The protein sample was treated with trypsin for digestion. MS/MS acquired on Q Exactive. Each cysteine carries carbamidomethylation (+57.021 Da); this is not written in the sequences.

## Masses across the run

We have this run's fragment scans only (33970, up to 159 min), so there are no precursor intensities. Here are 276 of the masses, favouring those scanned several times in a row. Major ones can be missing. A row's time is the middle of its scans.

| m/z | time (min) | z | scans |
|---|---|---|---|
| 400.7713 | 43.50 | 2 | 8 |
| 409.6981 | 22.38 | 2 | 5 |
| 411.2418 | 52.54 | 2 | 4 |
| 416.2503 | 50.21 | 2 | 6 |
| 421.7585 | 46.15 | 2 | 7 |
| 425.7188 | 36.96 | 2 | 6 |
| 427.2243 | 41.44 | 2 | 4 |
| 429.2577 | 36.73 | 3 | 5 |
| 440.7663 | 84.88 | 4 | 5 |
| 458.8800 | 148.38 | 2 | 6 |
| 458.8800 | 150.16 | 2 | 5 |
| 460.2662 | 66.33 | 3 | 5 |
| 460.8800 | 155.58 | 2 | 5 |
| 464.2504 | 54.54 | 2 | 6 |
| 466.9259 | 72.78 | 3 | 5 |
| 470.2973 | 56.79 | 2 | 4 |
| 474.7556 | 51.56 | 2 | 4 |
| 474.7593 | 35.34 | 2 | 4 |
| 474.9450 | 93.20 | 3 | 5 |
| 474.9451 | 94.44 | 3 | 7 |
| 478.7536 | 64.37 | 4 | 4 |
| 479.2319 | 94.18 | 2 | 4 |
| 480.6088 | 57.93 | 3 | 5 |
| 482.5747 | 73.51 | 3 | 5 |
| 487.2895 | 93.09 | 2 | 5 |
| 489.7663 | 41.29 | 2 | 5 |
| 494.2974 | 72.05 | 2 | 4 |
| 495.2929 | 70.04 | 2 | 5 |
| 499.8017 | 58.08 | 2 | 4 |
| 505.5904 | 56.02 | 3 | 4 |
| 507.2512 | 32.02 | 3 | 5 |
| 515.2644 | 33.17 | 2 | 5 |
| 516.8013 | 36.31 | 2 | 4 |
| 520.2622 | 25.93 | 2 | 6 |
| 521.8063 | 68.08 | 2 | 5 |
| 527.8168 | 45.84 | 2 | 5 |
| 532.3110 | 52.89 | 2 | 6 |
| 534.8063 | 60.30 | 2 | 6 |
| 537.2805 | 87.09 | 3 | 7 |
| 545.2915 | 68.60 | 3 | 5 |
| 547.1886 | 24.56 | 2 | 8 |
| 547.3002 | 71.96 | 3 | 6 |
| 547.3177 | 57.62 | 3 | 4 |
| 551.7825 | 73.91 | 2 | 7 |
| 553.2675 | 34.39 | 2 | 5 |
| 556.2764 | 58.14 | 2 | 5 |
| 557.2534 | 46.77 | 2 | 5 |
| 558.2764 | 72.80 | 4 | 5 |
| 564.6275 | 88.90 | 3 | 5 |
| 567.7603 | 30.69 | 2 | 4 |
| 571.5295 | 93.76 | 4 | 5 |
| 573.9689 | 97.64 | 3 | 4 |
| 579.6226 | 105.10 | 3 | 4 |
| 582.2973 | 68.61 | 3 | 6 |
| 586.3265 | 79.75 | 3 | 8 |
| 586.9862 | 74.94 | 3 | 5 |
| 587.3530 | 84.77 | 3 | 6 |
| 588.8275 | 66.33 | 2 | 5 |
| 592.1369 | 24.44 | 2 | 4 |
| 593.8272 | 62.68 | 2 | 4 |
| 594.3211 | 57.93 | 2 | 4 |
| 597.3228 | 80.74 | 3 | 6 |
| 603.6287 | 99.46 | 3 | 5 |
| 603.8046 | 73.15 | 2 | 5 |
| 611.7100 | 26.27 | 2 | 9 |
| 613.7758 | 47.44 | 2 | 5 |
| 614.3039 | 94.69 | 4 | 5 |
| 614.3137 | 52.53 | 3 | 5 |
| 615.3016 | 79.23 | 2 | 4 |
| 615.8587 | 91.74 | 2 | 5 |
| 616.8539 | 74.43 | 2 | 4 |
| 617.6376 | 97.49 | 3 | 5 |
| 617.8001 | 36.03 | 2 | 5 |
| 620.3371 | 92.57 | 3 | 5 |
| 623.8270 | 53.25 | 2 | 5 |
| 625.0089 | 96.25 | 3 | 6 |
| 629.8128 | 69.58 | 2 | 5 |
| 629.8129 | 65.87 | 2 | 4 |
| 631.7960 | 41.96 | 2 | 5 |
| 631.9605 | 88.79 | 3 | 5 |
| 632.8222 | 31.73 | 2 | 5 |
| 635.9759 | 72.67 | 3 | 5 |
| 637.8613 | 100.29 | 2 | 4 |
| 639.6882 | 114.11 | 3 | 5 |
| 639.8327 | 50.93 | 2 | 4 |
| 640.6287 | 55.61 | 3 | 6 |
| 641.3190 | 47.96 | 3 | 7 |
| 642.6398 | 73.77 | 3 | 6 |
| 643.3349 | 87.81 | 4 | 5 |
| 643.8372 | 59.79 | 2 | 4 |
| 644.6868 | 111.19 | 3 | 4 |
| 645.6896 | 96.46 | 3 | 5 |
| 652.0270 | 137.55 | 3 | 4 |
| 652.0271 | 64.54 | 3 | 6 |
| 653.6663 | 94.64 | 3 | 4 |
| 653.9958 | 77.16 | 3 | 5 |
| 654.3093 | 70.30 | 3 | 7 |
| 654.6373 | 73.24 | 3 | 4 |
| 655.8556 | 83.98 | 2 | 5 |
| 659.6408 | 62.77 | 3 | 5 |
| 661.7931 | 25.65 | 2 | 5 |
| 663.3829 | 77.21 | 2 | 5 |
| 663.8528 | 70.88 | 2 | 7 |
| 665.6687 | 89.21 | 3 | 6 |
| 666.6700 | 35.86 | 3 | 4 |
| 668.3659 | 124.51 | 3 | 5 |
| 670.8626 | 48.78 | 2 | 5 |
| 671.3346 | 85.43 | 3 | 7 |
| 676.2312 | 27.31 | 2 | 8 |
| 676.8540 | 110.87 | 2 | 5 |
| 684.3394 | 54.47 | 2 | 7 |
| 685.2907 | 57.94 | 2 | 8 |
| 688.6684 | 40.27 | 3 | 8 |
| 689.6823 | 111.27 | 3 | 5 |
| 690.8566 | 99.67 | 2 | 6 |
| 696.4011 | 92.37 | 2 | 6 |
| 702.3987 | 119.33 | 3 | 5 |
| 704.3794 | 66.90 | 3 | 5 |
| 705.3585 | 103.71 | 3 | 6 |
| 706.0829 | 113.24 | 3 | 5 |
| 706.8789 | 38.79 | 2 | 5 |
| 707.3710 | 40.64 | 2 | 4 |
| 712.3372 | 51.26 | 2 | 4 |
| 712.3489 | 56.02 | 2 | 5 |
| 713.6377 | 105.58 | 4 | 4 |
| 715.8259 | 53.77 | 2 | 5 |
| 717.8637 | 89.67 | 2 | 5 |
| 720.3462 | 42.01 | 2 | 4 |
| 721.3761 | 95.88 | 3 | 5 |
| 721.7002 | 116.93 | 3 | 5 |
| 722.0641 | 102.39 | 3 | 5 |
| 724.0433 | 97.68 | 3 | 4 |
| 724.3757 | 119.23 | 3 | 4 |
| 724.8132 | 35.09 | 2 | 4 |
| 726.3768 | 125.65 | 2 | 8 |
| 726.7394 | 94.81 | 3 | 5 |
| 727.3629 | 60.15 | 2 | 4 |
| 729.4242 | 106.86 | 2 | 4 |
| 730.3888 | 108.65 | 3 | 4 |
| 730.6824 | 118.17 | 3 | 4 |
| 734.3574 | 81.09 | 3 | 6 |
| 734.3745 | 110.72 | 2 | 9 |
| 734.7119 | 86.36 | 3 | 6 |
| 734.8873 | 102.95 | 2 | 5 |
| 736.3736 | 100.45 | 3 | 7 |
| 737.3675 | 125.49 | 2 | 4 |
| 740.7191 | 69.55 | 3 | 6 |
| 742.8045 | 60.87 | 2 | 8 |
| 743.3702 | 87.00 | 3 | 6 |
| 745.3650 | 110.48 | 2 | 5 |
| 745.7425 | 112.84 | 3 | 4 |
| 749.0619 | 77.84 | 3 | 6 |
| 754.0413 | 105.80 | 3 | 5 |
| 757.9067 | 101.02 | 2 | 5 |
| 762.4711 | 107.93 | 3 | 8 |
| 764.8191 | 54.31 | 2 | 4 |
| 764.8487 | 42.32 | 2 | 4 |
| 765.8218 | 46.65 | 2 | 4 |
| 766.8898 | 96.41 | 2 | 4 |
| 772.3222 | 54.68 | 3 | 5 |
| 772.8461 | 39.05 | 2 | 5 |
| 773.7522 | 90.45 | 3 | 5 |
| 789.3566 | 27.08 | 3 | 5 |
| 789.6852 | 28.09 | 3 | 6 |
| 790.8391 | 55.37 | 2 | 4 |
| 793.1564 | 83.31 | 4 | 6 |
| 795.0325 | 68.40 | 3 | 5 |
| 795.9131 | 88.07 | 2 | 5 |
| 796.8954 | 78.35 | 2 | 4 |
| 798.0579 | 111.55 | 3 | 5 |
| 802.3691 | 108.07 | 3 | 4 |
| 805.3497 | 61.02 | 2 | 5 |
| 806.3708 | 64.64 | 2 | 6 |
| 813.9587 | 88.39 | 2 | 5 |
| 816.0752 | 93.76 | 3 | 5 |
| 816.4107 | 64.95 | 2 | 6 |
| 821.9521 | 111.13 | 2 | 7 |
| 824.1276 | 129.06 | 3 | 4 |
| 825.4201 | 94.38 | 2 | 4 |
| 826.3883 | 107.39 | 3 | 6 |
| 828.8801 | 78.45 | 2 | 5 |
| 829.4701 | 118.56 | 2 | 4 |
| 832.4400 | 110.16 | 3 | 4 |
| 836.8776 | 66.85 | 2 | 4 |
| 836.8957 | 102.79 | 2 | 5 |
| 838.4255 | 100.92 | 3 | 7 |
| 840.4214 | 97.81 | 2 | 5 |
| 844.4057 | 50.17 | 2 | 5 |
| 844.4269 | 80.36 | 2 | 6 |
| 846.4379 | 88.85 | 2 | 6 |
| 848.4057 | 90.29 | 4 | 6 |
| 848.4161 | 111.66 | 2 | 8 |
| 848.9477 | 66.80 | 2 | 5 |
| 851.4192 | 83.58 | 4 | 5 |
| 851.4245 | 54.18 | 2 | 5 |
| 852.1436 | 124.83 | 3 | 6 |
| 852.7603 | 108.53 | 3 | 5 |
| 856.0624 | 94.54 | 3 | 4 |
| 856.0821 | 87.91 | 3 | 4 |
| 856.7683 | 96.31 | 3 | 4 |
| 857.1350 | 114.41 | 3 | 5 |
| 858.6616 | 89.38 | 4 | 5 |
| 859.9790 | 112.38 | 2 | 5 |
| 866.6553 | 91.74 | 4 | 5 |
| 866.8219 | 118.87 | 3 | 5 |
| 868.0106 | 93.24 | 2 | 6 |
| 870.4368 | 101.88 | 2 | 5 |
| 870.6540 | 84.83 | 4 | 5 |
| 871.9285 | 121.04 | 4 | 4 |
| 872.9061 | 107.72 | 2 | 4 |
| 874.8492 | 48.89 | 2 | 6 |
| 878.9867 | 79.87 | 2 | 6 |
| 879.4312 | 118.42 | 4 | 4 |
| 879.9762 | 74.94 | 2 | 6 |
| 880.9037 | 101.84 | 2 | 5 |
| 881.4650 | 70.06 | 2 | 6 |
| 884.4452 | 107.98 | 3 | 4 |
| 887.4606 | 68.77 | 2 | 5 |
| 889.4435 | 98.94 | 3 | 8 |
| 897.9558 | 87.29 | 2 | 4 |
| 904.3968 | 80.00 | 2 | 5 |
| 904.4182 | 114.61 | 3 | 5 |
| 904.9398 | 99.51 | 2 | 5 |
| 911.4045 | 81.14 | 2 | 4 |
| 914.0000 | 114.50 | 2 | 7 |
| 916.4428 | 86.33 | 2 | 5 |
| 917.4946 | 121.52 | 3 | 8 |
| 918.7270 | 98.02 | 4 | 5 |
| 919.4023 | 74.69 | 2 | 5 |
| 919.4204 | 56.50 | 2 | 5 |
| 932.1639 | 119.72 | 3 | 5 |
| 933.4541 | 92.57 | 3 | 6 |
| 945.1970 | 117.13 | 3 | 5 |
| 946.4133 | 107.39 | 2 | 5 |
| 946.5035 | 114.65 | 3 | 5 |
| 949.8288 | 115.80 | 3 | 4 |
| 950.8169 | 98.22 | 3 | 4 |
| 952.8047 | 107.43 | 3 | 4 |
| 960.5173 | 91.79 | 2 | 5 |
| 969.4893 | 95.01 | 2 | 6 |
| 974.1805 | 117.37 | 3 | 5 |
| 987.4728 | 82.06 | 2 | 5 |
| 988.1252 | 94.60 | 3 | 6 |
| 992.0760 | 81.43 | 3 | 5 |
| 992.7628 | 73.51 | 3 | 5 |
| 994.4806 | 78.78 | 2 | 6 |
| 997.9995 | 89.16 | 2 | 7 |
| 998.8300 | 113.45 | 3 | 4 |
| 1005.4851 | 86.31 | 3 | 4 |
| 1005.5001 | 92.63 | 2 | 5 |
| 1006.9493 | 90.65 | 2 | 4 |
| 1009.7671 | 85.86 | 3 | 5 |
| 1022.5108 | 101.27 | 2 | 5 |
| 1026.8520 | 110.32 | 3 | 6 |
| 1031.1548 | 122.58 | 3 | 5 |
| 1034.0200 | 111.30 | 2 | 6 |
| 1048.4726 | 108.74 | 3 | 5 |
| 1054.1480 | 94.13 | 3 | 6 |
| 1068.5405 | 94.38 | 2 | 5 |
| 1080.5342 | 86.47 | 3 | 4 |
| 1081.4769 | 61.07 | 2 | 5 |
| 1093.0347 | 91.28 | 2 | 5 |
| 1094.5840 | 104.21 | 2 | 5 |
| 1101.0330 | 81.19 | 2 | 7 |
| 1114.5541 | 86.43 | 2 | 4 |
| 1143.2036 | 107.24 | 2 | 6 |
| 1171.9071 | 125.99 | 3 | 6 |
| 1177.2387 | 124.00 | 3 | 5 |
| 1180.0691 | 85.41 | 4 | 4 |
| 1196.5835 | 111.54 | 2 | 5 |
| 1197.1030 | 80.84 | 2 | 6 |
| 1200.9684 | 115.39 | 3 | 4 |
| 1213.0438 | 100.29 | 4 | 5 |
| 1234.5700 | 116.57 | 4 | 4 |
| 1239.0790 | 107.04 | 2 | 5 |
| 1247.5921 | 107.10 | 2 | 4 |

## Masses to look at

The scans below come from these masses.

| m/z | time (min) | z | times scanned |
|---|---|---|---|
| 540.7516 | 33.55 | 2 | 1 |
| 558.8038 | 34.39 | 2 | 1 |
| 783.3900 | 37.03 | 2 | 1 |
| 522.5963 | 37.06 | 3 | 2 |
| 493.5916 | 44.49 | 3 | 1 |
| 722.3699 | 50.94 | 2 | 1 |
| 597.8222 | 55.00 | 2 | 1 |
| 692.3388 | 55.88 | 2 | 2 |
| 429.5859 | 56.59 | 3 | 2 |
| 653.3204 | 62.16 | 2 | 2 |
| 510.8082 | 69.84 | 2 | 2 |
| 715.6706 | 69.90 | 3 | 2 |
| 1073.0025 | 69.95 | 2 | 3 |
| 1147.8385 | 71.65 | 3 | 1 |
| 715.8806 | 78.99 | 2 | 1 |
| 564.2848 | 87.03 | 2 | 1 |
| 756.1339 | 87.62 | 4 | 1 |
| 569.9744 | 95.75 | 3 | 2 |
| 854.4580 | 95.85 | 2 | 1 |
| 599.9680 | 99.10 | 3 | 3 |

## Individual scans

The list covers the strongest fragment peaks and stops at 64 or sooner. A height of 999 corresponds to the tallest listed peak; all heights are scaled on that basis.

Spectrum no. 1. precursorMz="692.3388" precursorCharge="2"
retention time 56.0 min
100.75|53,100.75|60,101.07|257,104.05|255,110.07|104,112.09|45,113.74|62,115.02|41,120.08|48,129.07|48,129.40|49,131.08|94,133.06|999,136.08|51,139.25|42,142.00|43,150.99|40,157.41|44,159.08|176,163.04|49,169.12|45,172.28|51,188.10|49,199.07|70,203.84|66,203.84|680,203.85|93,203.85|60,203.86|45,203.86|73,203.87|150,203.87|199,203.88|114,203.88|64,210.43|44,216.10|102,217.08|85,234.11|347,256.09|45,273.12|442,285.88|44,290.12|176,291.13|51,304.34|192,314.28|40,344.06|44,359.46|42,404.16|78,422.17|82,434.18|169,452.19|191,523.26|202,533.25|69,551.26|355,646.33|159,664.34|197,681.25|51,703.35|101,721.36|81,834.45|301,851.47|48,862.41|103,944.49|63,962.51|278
Annotated peaks:
y_1 133.06
y_3-18 273.12
b_5 551.26
y_2 234.11
b_8 834.45
b_9 962.51
imm. Q 101.07
imm. M 104.05
a_5 523.26
b_6 664.34
b_4 452.19
MGT internal 290.12
a_2 159.08
b_4-18 434.18
b_6-18 646.33
imm. H 110.07
y_2-18 216.10
b_7-18 703.35
y_2-17 217.08
y_4 422.17
b_7 721.36
y_4-18 404.16
b_5-18 533.25
b_9-18 944.49
y_3 291.13
Proposed peptides:
* EGQHVIGLQMGTN (prob. 99%)

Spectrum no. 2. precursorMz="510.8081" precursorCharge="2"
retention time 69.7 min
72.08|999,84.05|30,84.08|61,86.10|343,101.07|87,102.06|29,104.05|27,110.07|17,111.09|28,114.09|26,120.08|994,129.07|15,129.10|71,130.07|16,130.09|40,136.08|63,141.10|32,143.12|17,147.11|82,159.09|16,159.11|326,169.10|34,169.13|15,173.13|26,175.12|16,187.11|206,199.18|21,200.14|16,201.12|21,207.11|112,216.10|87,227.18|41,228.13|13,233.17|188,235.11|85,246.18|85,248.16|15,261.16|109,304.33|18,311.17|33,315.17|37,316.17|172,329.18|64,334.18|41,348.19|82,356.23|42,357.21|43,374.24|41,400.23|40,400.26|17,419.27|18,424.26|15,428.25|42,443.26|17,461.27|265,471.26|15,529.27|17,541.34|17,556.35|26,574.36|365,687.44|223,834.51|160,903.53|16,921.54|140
Annotated peaks:
imm. V 72.08
imm. F 120.08
y_5 574.36
imm. L/I 86.10
a_2 159.11
y_4 461.27
y_6 687.44
b_2 187.11
FL-28 internal 233.17
b_3-18 316.17
y_7 834.51
y_8 921.54
SF-28 internal 207.11
FL internal 261.16
SQ internal 216.10
imm. Q 101.07
SF internal 235.11
y_2 246.18
y_1 147.11
SFL internal 348.19
y_1-18 129.10
LSQ internal 329.18
imm. K-17 84.08
y_3-17 357.21
y_3-18 356.23
LSQV internal 428.25
b_3 334.18
y_3 374.24
LL internal 227.18
y_1-17 130.09
SQV internal 315.17
b_2-18 169.10
LSQ-18 internal 311.17
imm. Q-17 84.05
LS-28 internal 173.13
y_5-18 556.35
LS internal 201.12
LL-28 internal 199.18
y_4-18 443.26
QV-28 internal 200.14
y_8-18 903.53
QV internal 228.13
Proposed peptides:
* VSFLLSQVK (prob. 99%)

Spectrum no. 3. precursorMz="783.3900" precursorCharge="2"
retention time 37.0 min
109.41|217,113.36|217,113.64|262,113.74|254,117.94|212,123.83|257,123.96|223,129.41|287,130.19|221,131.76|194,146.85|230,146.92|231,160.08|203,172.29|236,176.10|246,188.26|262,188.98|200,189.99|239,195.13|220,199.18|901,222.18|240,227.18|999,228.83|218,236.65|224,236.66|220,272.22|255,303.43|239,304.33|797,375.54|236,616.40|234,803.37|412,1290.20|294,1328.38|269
Annotated peaks:
b_2 227.18
a_2 199.18
y_7 803.37
Proposed peptides:
* ILVQDGHPGENVCK (prob. 60%)

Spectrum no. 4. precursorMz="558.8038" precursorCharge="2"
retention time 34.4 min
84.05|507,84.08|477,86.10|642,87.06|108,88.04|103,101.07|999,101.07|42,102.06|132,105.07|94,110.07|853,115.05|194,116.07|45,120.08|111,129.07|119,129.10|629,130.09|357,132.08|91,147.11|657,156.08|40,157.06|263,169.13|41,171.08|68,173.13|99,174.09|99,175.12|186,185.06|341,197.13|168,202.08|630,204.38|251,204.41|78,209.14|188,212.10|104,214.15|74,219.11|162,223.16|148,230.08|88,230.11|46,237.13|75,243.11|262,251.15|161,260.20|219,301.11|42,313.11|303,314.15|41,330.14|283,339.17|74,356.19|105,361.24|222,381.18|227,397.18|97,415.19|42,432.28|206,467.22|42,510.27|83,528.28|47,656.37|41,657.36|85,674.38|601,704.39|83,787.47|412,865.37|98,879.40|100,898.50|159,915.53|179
Annotated peaks:
imm. Q 101.07
y_1 147.11
imm. L/I 86.10
b_2 202.08
y_1-18 129.10
y_6 674.38
imm. Q-17 84.05
imm. K-17 84.08
y_7 787.47
y_1-17 130.09
b_2-17 185.06
b_3-17 313.11
b_3 330.14
NQ internal 243.11
y_3 361.24
y_2 260.20
y_4 432.28
y_8 915.53
y_8-17 898.50
imm. N 87.06
NQL internal 356.19
a_2 174.09
y_6-17 657.36
NQAT internal 415.19
y_6-18 656.37
NQA internal 314.15
Proposed peptides:
* SNQLNQATLK (prob. 99%)

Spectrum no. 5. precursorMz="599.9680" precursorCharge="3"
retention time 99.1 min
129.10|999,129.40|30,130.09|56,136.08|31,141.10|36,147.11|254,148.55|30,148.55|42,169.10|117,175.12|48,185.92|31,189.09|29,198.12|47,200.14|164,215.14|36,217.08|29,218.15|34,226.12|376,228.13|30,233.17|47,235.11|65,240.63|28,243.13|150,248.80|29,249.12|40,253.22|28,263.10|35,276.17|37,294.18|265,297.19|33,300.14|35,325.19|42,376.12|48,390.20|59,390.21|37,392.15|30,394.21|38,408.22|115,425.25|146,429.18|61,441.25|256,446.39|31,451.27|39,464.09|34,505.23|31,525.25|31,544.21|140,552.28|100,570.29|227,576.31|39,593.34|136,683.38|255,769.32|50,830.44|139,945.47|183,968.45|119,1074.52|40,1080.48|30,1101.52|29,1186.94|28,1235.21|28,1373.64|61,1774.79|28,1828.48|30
Annotated peaks:
y_1-18 129.10
PQ internal 226.12
y_2 294.18
y_3 441.25
y_5 683.38
y_1 147.11
y_4 570.29
y_7 945.47
b_2 200.14
LE internal 243.13
b_4 425.25
PAMED internal 544.21
y_6 830.44
b_6 593.34
b_9 968.45
PA internal 169.10
b_4-17 408.22
y_4-18 552.28
DF-28 internal 235.11
PAME internal 429.18
y_11 1373.64
FLE internal 390.20
y_1-17 130.09
MED internal 376.12
PQ-28 internal 198.12
y_8 1074.52
b_6-17 576.31
KPQP internal 451.27
PQPA internal 394.21
y_2-18 276.17
PA-28 internal 141.10
LE-28 internal 215.14
DF internal 263.10
PAM internal 300.14
b_3 297.19
EDFL internal 505.23
PQPAM internal 525.25
EDF internal 392.15
Proposed peptides:
* AKPQPAMEDFLEFFK (prob. 99%)

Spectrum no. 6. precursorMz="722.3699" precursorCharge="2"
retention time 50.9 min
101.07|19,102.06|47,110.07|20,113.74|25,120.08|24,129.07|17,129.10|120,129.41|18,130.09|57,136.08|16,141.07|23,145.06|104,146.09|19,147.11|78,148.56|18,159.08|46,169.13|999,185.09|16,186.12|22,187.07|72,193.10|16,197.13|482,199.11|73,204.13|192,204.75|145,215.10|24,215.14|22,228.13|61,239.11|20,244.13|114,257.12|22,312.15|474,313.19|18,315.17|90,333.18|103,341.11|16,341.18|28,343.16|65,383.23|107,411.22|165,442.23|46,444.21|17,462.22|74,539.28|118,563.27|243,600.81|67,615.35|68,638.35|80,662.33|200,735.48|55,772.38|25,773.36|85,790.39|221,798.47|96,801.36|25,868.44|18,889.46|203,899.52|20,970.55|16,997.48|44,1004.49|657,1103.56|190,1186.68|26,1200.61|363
Annotated peaks:
VP-28 internal 169.13
y_9 1004.49
VP internal 197.13
PVD internal 312.15
y_11 1200.61
y_5 563.27
y_7 790.39
y_8 889.46
y_6 662.33
y_2 204.13
y_10 1103.56
VPVD internal 411.22
y_1-18 129.10
PVDVQ internal 539.28
b_3 244.13
b_2 145.06
y_3 333.18
y_3-18 315.17
y_7-17 773.36
PVDVQV internal 638.35
y_1 147.11
y_4 462.22
EG internal 187.07
y_11^2+ 600.81
DVQ internal 343.16
VQ internal 228.13
y_1-17 130.09
imm. E 102.06
EG-28 internal 159.08
VDVQ internal 442.23
b_4 341.18
y_7-18 772.38
VD internal 215.10
y_2-18 186.12
imm. Q 101.07
a_4 313.19
y_4-18 444.21
Proposed peptides:
* SGVPVDVQVTEEGK (prob. 99%)

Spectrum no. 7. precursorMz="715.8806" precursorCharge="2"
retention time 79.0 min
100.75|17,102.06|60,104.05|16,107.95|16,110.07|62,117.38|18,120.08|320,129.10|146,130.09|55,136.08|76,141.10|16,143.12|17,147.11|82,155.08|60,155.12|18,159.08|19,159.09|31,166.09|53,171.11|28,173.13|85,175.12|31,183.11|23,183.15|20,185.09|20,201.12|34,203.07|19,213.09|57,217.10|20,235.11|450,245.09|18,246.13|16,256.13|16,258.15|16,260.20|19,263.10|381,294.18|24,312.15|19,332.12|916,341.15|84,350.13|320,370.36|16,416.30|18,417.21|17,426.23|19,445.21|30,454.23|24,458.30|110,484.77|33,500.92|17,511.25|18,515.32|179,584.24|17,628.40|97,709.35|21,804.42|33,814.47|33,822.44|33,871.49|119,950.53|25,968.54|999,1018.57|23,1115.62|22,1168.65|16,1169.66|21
Annotated peaks:
y_10 968.54
b_3-18 332.12
a_2 235.11
b_2 263.10
imm. F 120.08
b_3 350.13
y_5 515.32
y_1-18 129.10
y_9 871.49
y_4 458.30
y_6 628.40
SI-28 internal 173.13
PGGE internal 341.15
y_1 147.11
PG internal 155.08
imm. E 102.06
y_1-17 130.09
SI internal 201.12
y_10^2+ 484.77
y_8 814.47
b_4-18 445.21
LG internal 171.11
y_10-18 950.53
PGGEL internal 454.23
SI-18 internal 183.11
y_12 isotope 1169.66
y_2 260.20
PGGELG internal 511.25
b_2-18 245.09
LG-28 internal 143.12
GPT internal 256.13
y_12 1168.65
Proposed peptides:
* DFSIPGGELGPTLK (prob. 99%)

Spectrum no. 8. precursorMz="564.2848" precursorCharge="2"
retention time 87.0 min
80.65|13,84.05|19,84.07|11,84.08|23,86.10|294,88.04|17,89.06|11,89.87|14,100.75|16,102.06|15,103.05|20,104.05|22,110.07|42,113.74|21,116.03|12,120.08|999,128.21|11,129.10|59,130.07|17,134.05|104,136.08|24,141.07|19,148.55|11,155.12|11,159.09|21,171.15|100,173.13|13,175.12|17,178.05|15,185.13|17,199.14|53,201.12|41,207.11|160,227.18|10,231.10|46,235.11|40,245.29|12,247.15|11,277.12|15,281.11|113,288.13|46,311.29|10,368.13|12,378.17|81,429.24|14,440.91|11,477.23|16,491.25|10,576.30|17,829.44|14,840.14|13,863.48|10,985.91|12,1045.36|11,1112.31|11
Annotated peaks:
imm. F 120.08
imm. L/I 86.10
SF-28 internal 207.11
y_2 281.11
y_1 134.05
a_2 171.15
TEF internal 378.17
b_2 199.14
TE internal 231.10
VT internal 201.12
SF internal 235.11
imm. E-18 84.05
b_5 576.30
IA internal 185.13
imm. D 88.04
VTEF internal 477.23
imm. E 102.06
EF internal 277.12
b_4 429.24
b_8-18 829.44
VT-28 internal 173.13
y_1-18 116.03
TEFI internal 491.25
Proposed peptides:
* VVTEFIASFD (prob. 98%)

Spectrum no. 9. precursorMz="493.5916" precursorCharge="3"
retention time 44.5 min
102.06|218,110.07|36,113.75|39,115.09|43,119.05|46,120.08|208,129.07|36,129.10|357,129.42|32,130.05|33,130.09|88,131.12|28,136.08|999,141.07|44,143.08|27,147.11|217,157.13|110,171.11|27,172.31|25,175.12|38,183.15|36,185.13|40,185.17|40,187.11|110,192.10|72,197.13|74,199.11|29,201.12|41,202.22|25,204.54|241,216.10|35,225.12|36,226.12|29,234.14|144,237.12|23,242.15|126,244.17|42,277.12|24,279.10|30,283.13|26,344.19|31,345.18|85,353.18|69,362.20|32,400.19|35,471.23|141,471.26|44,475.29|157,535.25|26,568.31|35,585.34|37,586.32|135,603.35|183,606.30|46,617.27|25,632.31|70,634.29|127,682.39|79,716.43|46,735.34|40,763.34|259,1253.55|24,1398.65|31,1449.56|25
Annotated peaks:
imm. Y 136.08
y_1-18 129.10
b_6 763.34
imm. E 102.06
y_1 147.11
y_5 603.35
y_4 475.29
y_2 234.14
b_4 471.23
y_5-17 586.32
b_5 634.29
IQ internal 242.15
y_1-17 130.09
y_3-17 345.18
y_6 716.43
a_5 606.30
a_6 735.34
y_5-18 585.34
QS internal 216.10
b_3 400.19
y_3 362.20
y_3-18 344.19
b_5-17 617.27
Proposed peptides:
* QRDAYEIQLQSK (prob. 99%)

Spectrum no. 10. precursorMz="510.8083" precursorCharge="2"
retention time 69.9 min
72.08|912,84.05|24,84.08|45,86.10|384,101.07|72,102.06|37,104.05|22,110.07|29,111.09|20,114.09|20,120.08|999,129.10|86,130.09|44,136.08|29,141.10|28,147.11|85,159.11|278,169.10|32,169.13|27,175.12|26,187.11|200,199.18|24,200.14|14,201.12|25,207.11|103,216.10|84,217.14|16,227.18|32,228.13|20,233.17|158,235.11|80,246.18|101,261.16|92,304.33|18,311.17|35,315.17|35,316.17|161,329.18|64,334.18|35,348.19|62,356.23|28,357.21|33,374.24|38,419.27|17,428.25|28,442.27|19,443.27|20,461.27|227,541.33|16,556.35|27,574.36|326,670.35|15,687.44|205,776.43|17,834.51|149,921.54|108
Same precursor as scan 2 and at about the same time. Shared peaks include scan 2's y_1, y_2, y_3, y_4, y_5, y_6, y_7 and y_8.
Annotated peaks:
imm. F 120.08
imm. V 72.08
imm. L/I 86.10
y_5 574.36
a_2 159.11
y_4 461.27
y_6 687.44
b_2 187.11
b_3-18 316.17
FL-28 internal 233.17
y_7 834.51
y_8 921.54
SF-28 internal 207.11
y_2 246.18
FL internal 261.16
y_1-18 129.10
y_1 147.11
SQ internal 216.10
SF internal 235.11
imm. Q 101.07
LSQ internal 329.18
SFL internal 348.19
imm. K-17 84.08
y_1-17 130.09
y_3 374.24
b_3 334.18
SQV internal 315.17
LSQ-18 internal 311.17
y_3-17 357.21
LL internal 227.18
b_2-18 169.10
y_3-18 356.23
LSQV internal 428.25
y_5-18 556.35
LS internal 201.12
LL-28 internal 199.18
imm. Q-17 84.05
y_4-18 443.27
QV internal 228.13
LLSQ internal 442.27
QV-28 internal 200.14
Proposed peptides:
* VSFLLSQVK (prob. 99%)

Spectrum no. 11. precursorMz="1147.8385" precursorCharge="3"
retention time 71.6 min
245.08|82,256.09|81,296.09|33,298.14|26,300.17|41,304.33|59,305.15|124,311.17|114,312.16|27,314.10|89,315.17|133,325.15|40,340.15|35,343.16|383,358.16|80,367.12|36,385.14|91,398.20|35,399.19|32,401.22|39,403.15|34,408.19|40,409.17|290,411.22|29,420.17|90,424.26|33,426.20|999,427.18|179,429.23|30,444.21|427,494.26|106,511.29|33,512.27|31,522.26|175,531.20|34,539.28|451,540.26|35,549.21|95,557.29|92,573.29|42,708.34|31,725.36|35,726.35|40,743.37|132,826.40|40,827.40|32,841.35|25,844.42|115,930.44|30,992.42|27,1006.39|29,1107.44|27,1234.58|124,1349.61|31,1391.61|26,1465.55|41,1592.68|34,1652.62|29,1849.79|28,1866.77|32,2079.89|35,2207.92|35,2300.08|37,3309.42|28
Annotated peaks:
b_4-18 426.20
b_5-18 539.28
b_4 444.21
b_3 343.16
b_4-17 427.18
a_3 315.17
b_6 743.37
y_11 1234.58
y_3 305.15
b_7 844.42
y_5 549.21
b_5 557.29
y_4 420.17
ED internal 245.08
EDI internal 358.16
LW internal 300.17
b_6-17 726.35
b_7-18 826.40
b_3-18 325.15
TLW internal 401.22
b_5-17 540.26
b_6-18 725.36
b_19 2207.92
EDI-18 internal 340.15
y_4-17 403.15
y_5-18 531.20
y_14 1592.68
b_7-17 827.40
y_12 1349.61
y_29-17 3309.42
Proposed peptides:
* DNLTLWTSETSDKNEDNEDTKVEDIEDSAQ (prob. 90%)

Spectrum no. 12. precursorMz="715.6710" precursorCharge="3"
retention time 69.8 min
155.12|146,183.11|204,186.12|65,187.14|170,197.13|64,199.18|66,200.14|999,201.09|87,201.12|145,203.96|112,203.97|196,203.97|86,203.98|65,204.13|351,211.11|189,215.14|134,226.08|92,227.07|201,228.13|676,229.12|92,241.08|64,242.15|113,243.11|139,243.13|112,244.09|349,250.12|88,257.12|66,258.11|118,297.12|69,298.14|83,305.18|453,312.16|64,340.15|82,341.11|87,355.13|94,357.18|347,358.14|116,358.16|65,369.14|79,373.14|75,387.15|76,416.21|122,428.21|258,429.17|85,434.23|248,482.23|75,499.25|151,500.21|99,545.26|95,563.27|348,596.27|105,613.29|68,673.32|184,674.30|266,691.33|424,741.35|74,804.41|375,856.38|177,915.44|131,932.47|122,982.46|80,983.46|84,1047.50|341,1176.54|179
Annotated peaks:
a_2 200.14
b_2 228.13
y_3 305.18
y_6 691.33
y_7 804.41
y_2 204.13
QD internal 244.09
y_5 563.27
b_3 357.18
y_9 1047.50
y_6-17 674.30
b_4 428.21
y_4 434.23
b_2-17 211.11
y_6-18 673.32
y_10 1176.54
b_8 856.38
b_5 499.25
DL-28 internal 201.12
NQ internal 243.11
LE-28 internal 215.14
y_8-17 915.44
y_4-18 416.21
y_8 932.47
QE internal 258.11
NQD internal 358.14
QI internal 242.15
LE internal 243.13
b_6-17 596.27
y_5-18 545.26
EDQ-18 internal 355.13
DL internal 229.12
EA internal 201.09
ANQD internal 429.17
b_3-17 340.15
QEE-18 internal 369.14
QEE internal 387.15
EDQ internal 373.14
b_5-17 482.23
b_7 741.35
b_6 613.29
AAN internal 257.12
DLE internal 358.16
y_2-18 186.12
Proposed peptides:
* NLEAANQDLEDQIQEETGK (prob. 99%)

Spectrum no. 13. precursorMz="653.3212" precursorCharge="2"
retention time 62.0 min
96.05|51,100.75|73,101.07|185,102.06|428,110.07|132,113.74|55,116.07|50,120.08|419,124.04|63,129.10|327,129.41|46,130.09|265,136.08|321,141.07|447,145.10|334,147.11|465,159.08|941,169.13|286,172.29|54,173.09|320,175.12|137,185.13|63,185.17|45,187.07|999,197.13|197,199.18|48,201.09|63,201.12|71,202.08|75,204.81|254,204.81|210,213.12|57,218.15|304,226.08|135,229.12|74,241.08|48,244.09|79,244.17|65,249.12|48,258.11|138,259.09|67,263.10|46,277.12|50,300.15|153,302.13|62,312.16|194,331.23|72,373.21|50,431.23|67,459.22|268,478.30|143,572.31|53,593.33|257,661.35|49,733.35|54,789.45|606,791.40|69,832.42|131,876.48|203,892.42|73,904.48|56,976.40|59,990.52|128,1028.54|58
Annotated peaks:
b_2 187.07
a_2 159.08
y_7 789.45
y_1 147.11
imm. E 102.06
imm. F 120.08
y_1-18 129.10
y_2 218.15
PV-28 internal 169.13
PVDF internal 459.22
y_1-17 130.09
y_5 593.33
y_8 876.48
PV internal 197.13
PVD internal 312.16
y_4 478.30
EN-18 internal 226.08
y_9 990.52
EN internal 244.09
NS internal 202.08
y_3 331.23
y_2-17 201.12
EE internal 259.09
IA internal 185.13
PVDFI internal 572.31
EE-18 internal 241.08
DF internal 263.10
Proposed peptides:
* GEENSPVDFIAK (prob. 99%)

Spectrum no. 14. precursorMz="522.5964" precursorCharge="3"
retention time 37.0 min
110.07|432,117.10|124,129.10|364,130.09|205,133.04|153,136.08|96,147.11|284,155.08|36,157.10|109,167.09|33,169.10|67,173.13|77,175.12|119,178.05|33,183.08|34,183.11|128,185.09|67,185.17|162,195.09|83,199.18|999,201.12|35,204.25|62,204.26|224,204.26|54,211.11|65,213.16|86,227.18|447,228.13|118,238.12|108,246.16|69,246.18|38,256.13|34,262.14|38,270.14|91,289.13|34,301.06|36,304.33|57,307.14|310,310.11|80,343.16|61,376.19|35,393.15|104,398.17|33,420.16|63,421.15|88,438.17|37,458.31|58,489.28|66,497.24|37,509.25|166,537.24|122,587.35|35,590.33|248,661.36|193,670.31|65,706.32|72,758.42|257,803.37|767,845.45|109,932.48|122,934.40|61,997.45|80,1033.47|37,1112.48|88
Annotated peaks:
a_2 199.18
y_7 803.37
b_2 227.18
imm. H 110.07
y_1-18 129.10
y_2 307.14
y_1 147.11
y_1-17 130.09
LV-28 internal 185.17
imm. C(cam) 133.04
VQ internal 228.13
y_10 1112.48
LV internal 213.16
GH internal 195.09
y_9 997.45
DGH internal 310.11
y_6 706.32
y_12^2+ 670.31
VQD internal 343.16
QDGH internal 438.17
PGENV internal 497.24
PG internal 155.08
y_2-18 289.13
GH-28 internal 167.09
PGEN internal 398.17
Proposed peptides:
* ILVQDGHPGENVCK (prob. 99%)

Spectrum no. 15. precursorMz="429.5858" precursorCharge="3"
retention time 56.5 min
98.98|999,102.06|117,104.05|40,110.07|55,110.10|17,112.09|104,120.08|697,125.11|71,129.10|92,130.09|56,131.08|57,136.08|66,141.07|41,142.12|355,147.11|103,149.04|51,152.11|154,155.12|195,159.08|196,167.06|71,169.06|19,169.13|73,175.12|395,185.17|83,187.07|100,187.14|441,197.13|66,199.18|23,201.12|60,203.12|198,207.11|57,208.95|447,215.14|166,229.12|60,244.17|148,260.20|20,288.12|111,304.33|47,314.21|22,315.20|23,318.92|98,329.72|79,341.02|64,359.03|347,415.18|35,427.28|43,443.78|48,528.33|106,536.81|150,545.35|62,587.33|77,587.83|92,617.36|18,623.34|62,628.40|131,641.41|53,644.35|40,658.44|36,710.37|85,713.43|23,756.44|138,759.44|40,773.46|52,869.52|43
Annotated peaks:
a_2 187.14
y_1 175.12
b_2 215.14
y_9^2+ 536.81
a_3 244.17
y_6-17 756.44
imm. E 102.06
TGE internal 288.12
y_4-17 528.33
imm. R-17 112.09
y_10^2+ isotope 587.83
y_5^2+ 329.72
y_10^2+ 587.33
b_2-18 197.13
y_4 545.35
y_5-17 641.41
y_6 773.46
y_7^2+ 443.78
y_3-17 427.28
y_7-17 869.52
y_5 658.44
GEID internal 415.18
Proposed peptides:
* LTGEIDITIRR (prob. 99%)

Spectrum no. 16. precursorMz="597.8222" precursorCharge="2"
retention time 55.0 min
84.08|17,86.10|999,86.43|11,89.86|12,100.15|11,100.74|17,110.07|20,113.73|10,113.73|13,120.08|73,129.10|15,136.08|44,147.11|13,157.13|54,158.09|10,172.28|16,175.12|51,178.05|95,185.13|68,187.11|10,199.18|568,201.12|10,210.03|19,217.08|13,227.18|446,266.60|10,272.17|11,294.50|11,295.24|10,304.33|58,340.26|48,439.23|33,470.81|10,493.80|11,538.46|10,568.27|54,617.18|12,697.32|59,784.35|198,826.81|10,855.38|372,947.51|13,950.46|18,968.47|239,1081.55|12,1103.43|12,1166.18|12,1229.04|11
Annotated peaks:
imm. L/I 86.10
a_2 199.18
b_2 227.18
y_7 855.38
y_8 968.47
y_6 784.35
IA internal 185.13
y_5 697.32
y_4 568.27
IA-28 internal 157.13
y_1 175.12
b_3 340.26
imm. Y 136.08
y_3 439.23
y_8-18 950.46
SE internal 217.08
y_9 1081.55
y_1-17 158.09
Proposed peptides:
* LLIASEETYR (prob. 99%)

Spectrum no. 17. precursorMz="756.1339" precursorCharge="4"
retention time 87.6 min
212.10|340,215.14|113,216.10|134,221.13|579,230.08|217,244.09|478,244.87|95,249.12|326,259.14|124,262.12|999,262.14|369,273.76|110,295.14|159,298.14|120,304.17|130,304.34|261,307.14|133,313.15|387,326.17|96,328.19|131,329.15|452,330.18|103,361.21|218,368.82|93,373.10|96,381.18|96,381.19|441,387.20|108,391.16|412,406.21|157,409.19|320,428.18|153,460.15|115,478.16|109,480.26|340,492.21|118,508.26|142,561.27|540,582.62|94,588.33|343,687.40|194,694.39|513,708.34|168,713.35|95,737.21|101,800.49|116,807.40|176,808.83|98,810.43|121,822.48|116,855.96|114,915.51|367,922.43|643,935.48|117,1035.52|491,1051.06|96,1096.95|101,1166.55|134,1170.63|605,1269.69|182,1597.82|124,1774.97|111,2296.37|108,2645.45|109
Annotated peaks:
b_3 262.12
y_10 1170.63
y_6 694.39
NDV internal 329.15
a_4 381.19
FQD internal 391.16
PNT internal 313.15
y_2 262.14
a_5 480.26
b_4 409.19
y_3 361.21
y_11 1269.69
PNT-18 internal 295.14
DPNT internal 428.18
b_5 508.26
GFV internal 304.17
y_14 1597.82
TFQD internal 492.21
y_7 822.48
y_15^2+ 855.96
Proposed peptides:
* GFGFVTFQDPNTINDVVSFNKPHVVDK (prob. 90%)
Likely co-fragmented peptide: KFTIDSLETENADLVAQIEK, charge 3, m/z 755.39; its peaks: y_5 588.33, y_6 687.40, y_7 800.49, y_8 915.51

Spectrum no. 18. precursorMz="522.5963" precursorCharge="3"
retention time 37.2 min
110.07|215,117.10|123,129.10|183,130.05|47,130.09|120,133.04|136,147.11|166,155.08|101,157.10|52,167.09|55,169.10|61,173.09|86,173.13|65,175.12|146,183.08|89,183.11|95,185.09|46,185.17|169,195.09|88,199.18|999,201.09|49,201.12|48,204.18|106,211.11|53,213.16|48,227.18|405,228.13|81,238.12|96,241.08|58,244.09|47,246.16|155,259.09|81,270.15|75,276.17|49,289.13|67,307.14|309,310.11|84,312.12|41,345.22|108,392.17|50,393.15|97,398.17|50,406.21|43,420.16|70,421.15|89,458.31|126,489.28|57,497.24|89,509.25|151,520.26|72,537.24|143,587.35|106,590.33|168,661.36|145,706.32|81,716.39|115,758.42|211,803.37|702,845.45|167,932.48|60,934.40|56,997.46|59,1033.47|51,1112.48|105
The same precursor as scan 14 and at about the same time. The peaks in common include that scan's b_2, y_1, y_2, y_6, y_7, y_9 and y_10.
Annotated peaks:
a_2 199.18
y_7 803.37
b_2 227.18
y_2 307.14
imm. H 110.07
y_1-18 129.10
LV-28 internal 185.17
y_1 147.11
imm. C(cam) 133.04
y_1-17 130.09
y_10 1112.48
PG internal 155.08
PGENV internal 497.24
GH internal 195.09
DGH internal 310.11
y_6 706.32
VQ internal 228.13
y_4 520.26
y_2-18 289.13
y_9 997.46
GH-28 internal 167.09
PGEN internal 398.17
LV internal 213.16
QD internal 244.09
y_3 406.21
Proposed peptides:
* ILVQDGHPGENVCK (prob. 99%)

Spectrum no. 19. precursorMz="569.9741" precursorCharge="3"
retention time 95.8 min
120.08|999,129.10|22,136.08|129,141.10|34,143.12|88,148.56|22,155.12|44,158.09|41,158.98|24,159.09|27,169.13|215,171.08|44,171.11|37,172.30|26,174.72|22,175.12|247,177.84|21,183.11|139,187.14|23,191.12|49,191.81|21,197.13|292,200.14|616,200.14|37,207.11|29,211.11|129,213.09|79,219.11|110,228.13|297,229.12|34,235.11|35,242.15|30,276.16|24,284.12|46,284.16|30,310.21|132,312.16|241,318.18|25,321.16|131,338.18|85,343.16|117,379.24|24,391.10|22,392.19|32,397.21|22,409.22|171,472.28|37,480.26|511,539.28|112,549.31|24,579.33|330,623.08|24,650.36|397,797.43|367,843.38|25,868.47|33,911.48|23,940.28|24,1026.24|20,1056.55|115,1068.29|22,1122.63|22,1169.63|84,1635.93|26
Annotated peaks:
imm. F 120.08
a_2 200.14
y_4 480.26
y_6 650.36
y_7 797.43
y_5 579.33
b_2 228.13
PV internal 197.13
y_1 175.12
DPV internal 312.16
PV-28 internal 169.13
y_3 409.22
PVI internal 310.21
y_2-17 321.16
b_2-17 211.11
imm. Y 136.08
b_3 343.16
y_10 1056.55
b_5 539.28
AF internal 219.11
AV-28 internal 143.12
y_2 338.18
y_11 1169.63
DP internal 213.09
AF-28 internal 191.12
y_1-17 158.09
AV internal 171.11
AY internal 235.11
LD internal 229.12
y_8 868.47
y_3-17 392.19
AVA internal 242.15
AY-28 internal 207.11
FAV internal 318.18
b_9 911.48
Proposed peptides:
* NLDPVISTAFAVAAYR (prob. 99%)

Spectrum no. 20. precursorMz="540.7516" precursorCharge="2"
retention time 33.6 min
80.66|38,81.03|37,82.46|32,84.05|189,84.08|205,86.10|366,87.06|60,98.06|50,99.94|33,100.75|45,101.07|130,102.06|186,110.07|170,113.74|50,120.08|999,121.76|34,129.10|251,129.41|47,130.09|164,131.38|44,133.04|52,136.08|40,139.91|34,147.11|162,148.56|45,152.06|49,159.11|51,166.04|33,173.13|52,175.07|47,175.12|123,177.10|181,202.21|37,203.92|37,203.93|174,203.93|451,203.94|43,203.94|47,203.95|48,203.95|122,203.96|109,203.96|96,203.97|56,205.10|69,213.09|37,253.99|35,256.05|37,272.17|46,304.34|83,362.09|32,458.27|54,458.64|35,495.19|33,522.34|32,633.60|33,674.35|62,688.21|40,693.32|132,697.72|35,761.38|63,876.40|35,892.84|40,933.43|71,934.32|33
Annotated peaks: no assignments
Proposed peptides: no confident match

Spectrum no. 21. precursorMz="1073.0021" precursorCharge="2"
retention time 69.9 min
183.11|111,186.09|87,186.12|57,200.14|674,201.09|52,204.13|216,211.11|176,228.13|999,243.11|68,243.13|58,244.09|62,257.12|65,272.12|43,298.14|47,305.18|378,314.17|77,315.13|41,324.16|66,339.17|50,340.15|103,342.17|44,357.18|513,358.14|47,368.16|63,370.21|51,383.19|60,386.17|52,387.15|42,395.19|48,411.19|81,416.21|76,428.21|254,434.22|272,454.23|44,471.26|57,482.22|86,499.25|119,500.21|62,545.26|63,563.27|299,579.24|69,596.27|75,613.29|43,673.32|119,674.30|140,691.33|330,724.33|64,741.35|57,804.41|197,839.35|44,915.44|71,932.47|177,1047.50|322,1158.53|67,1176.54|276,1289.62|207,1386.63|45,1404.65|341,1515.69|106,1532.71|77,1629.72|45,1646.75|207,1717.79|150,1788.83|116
Same neutral mass as scan 12, in a different charge state and at about the same time. Recurring here: that scan's y_3, y_4, y_5, y_6, y_7, y_8, y_9 and y_10.
Annotated peaks:
b_2 228.13
a_2 200.14
b_3 357.18
y_3 305.18
y_12 1404.65
y_6 691.33
y_9 1047.50
y_5 563.27
y_10 1176.54
y_4 434.22
b_4 428.21
y_2 204.13
y_14 1646.75
y_11 1289.62
y_7 804.41
y_8 932.47
b_2-17 211.11
y_15 1717.79
y_6-17 674.30
b_5 499.25
y_6-18 673.32
y_16 1788.83
y_13-17 1515.69
b_3-17 340.15
AN internal 186.09
b_5-17 482.22
b_4-17 411.19
LEA internal 314.17
y_13 1532.71
y_4-18 416.21
b_6-17 596.27
y_8-17 915.44
NQ internal 243.11
y_10-18 1158.53
AAN internal 257.12
b_7-17 724.33
y_5-18 545.26
QD internal 244.09
LE internal 243.13
b_7 741.35
y_2-18 186.12
a_5 471.26
EA internal 201.09
EAAN internal 386.17
QIQ internal 370.21
b_3-18 339.17
NQD internal 358.14
y_14-17 1629.72
y_12-18 1386.63
b_8-17 839.35
b_6 613.29
EAA internal 272.12
QEE internal 387.15
Proposed peptides:
* NLEAANQDLEDQIQEETGK (prob. 99%)

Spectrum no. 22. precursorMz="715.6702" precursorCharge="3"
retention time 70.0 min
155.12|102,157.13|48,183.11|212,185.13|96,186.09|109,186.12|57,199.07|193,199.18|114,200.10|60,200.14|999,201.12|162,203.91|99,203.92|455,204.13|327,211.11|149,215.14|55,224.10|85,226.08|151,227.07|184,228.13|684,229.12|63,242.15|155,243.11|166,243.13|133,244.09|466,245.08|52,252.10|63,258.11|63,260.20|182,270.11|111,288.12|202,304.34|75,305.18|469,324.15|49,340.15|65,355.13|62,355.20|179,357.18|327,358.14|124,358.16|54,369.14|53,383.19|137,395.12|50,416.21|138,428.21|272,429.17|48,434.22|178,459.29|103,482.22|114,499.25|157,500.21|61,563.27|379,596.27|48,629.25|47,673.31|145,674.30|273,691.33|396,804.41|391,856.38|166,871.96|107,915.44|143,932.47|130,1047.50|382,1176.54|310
Same neutral mass as scan 21, at another charge and at about the same time. Shared peaks include that scan's y_3, y_4, y_5, y_6, y_7, y_8, y_9 and y_10.
Annotated peaks:
a_2 200.14
b_2 228.13
y_3 305.18
QD internal 244.09
y_6 691.33
y_7 804.41
y_9 1047.50
y_5 563.27
y_2 204.13
b_3 357.18
y_10 1176.54
y_6-17 674.30
b_4 428.21
ETG internal 288.12
ED-18 internal 227.07
y_4 434.22
NQ internal 243.11
b_8 856.38
DL-28 internal 201.12
b_5 499.25
QI internal 242.15
b_2-17 211.11
y_6-18 673.31
y_8-17 915.44
y_4-18 416.21
LE internal 243.13
y_8 932.47
NQD internal 358.14
b_5-17 482.22
ETG-18 internal 270.11
AN internal 186.09
b_3-17 340.15
QE internal 258.11
DL internal 229.12
y_2-18 186.12
LE-28 internal 215.14
DLE internal 358.16
ED internal 245.08
b_6-17 596.27
ANQD internal 429.17
Proposed peptides:
* NLEAANQDLEDQIQEETGK (prob. 99%)

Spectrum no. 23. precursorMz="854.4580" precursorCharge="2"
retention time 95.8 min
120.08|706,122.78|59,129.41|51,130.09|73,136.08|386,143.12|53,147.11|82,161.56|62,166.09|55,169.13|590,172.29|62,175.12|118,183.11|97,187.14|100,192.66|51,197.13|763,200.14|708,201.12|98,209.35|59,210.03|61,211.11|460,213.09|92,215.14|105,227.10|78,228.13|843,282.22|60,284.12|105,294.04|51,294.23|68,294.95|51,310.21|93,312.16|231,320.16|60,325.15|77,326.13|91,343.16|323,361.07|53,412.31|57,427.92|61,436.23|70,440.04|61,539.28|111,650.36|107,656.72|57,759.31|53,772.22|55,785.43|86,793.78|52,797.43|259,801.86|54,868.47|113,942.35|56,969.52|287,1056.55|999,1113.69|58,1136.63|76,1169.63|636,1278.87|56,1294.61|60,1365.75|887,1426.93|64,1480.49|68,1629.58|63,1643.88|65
The same neutral mass as scan 19, in a different charge state and at about the same time. Shared peaks include scan 19's b_3, b_5, y_1, y_6, y_7, y_8, y_10 and y_11.
Annotated peaks:
y_10 1056.55
y_13 1365.75
b_2 228.13
PV internal 197.13
a_2 200.14
imm. F 120.08
y_11 1169.63
PV-28 internal 169.13
b_2-17 211.11
imm. Y 136.08
b_3 343.16
y_9 969.52
y_7 797.43
DPV internal 312.16
y_1 175.12
y_8 868.47
b_5 539.28
y_6 650.36
IS internal 201.12
IS-18 internal 183.11
PVI internal 310.21
DP internal 213.09
b_3-17 326.13
b_3-18 325.15
TAF internal 320.16
Proposed peptides:
* NLDPVISTAFAVAAYR (prob. 99%)

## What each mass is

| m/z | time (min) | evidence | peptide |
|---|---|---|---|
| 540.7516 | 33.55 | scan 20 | unassigned |
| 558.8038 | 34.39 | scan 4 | SNQLNQATLK |
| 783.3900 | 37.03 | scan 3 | ILVQDGHPGENVCK (uncertain) |
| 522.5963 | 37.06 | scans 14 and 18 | ILVQDGHPGENVCK |
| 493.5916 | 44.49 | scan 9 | QRDAYEIQLQSK |
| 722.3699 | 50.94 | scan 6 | SGVPVDVQVTEEGK |
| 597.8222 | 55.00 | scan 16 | LLIASEETYR |
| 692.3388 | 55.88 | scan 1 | EGQHVIGLQMGTN |
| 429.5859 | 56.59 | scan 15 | LTGEIDITIRR |
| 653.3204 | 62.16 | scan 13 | GEENSPVDFIAK |
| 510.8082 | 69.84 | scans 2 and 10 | VSFLLSQVK |
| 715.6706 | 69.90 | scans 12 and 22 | NLEAANQDLEDQIQEETGK |
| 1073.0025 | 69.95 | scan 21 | NLEAANQDLEDQIQEETGK |
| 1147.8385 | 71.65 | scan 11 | DNLTLWTSETSDKNEDNEDTKVEDIEDSAQ |
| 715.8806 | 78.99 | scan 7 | DFSIPGGELGPTLK |
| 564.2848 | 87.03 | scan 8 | VVTEFIASFD |
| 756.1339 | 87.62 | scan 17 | GFGFVTFQDPNTINDVVSFNKPHVVDK |
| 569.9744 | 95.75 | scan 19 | NLDPVISTAFAVAAYR |
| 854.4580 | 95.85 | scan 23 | NLDPVISTAFAVAAYR |
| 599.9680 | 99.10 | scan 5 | AKPQPAMEDFLEFFK |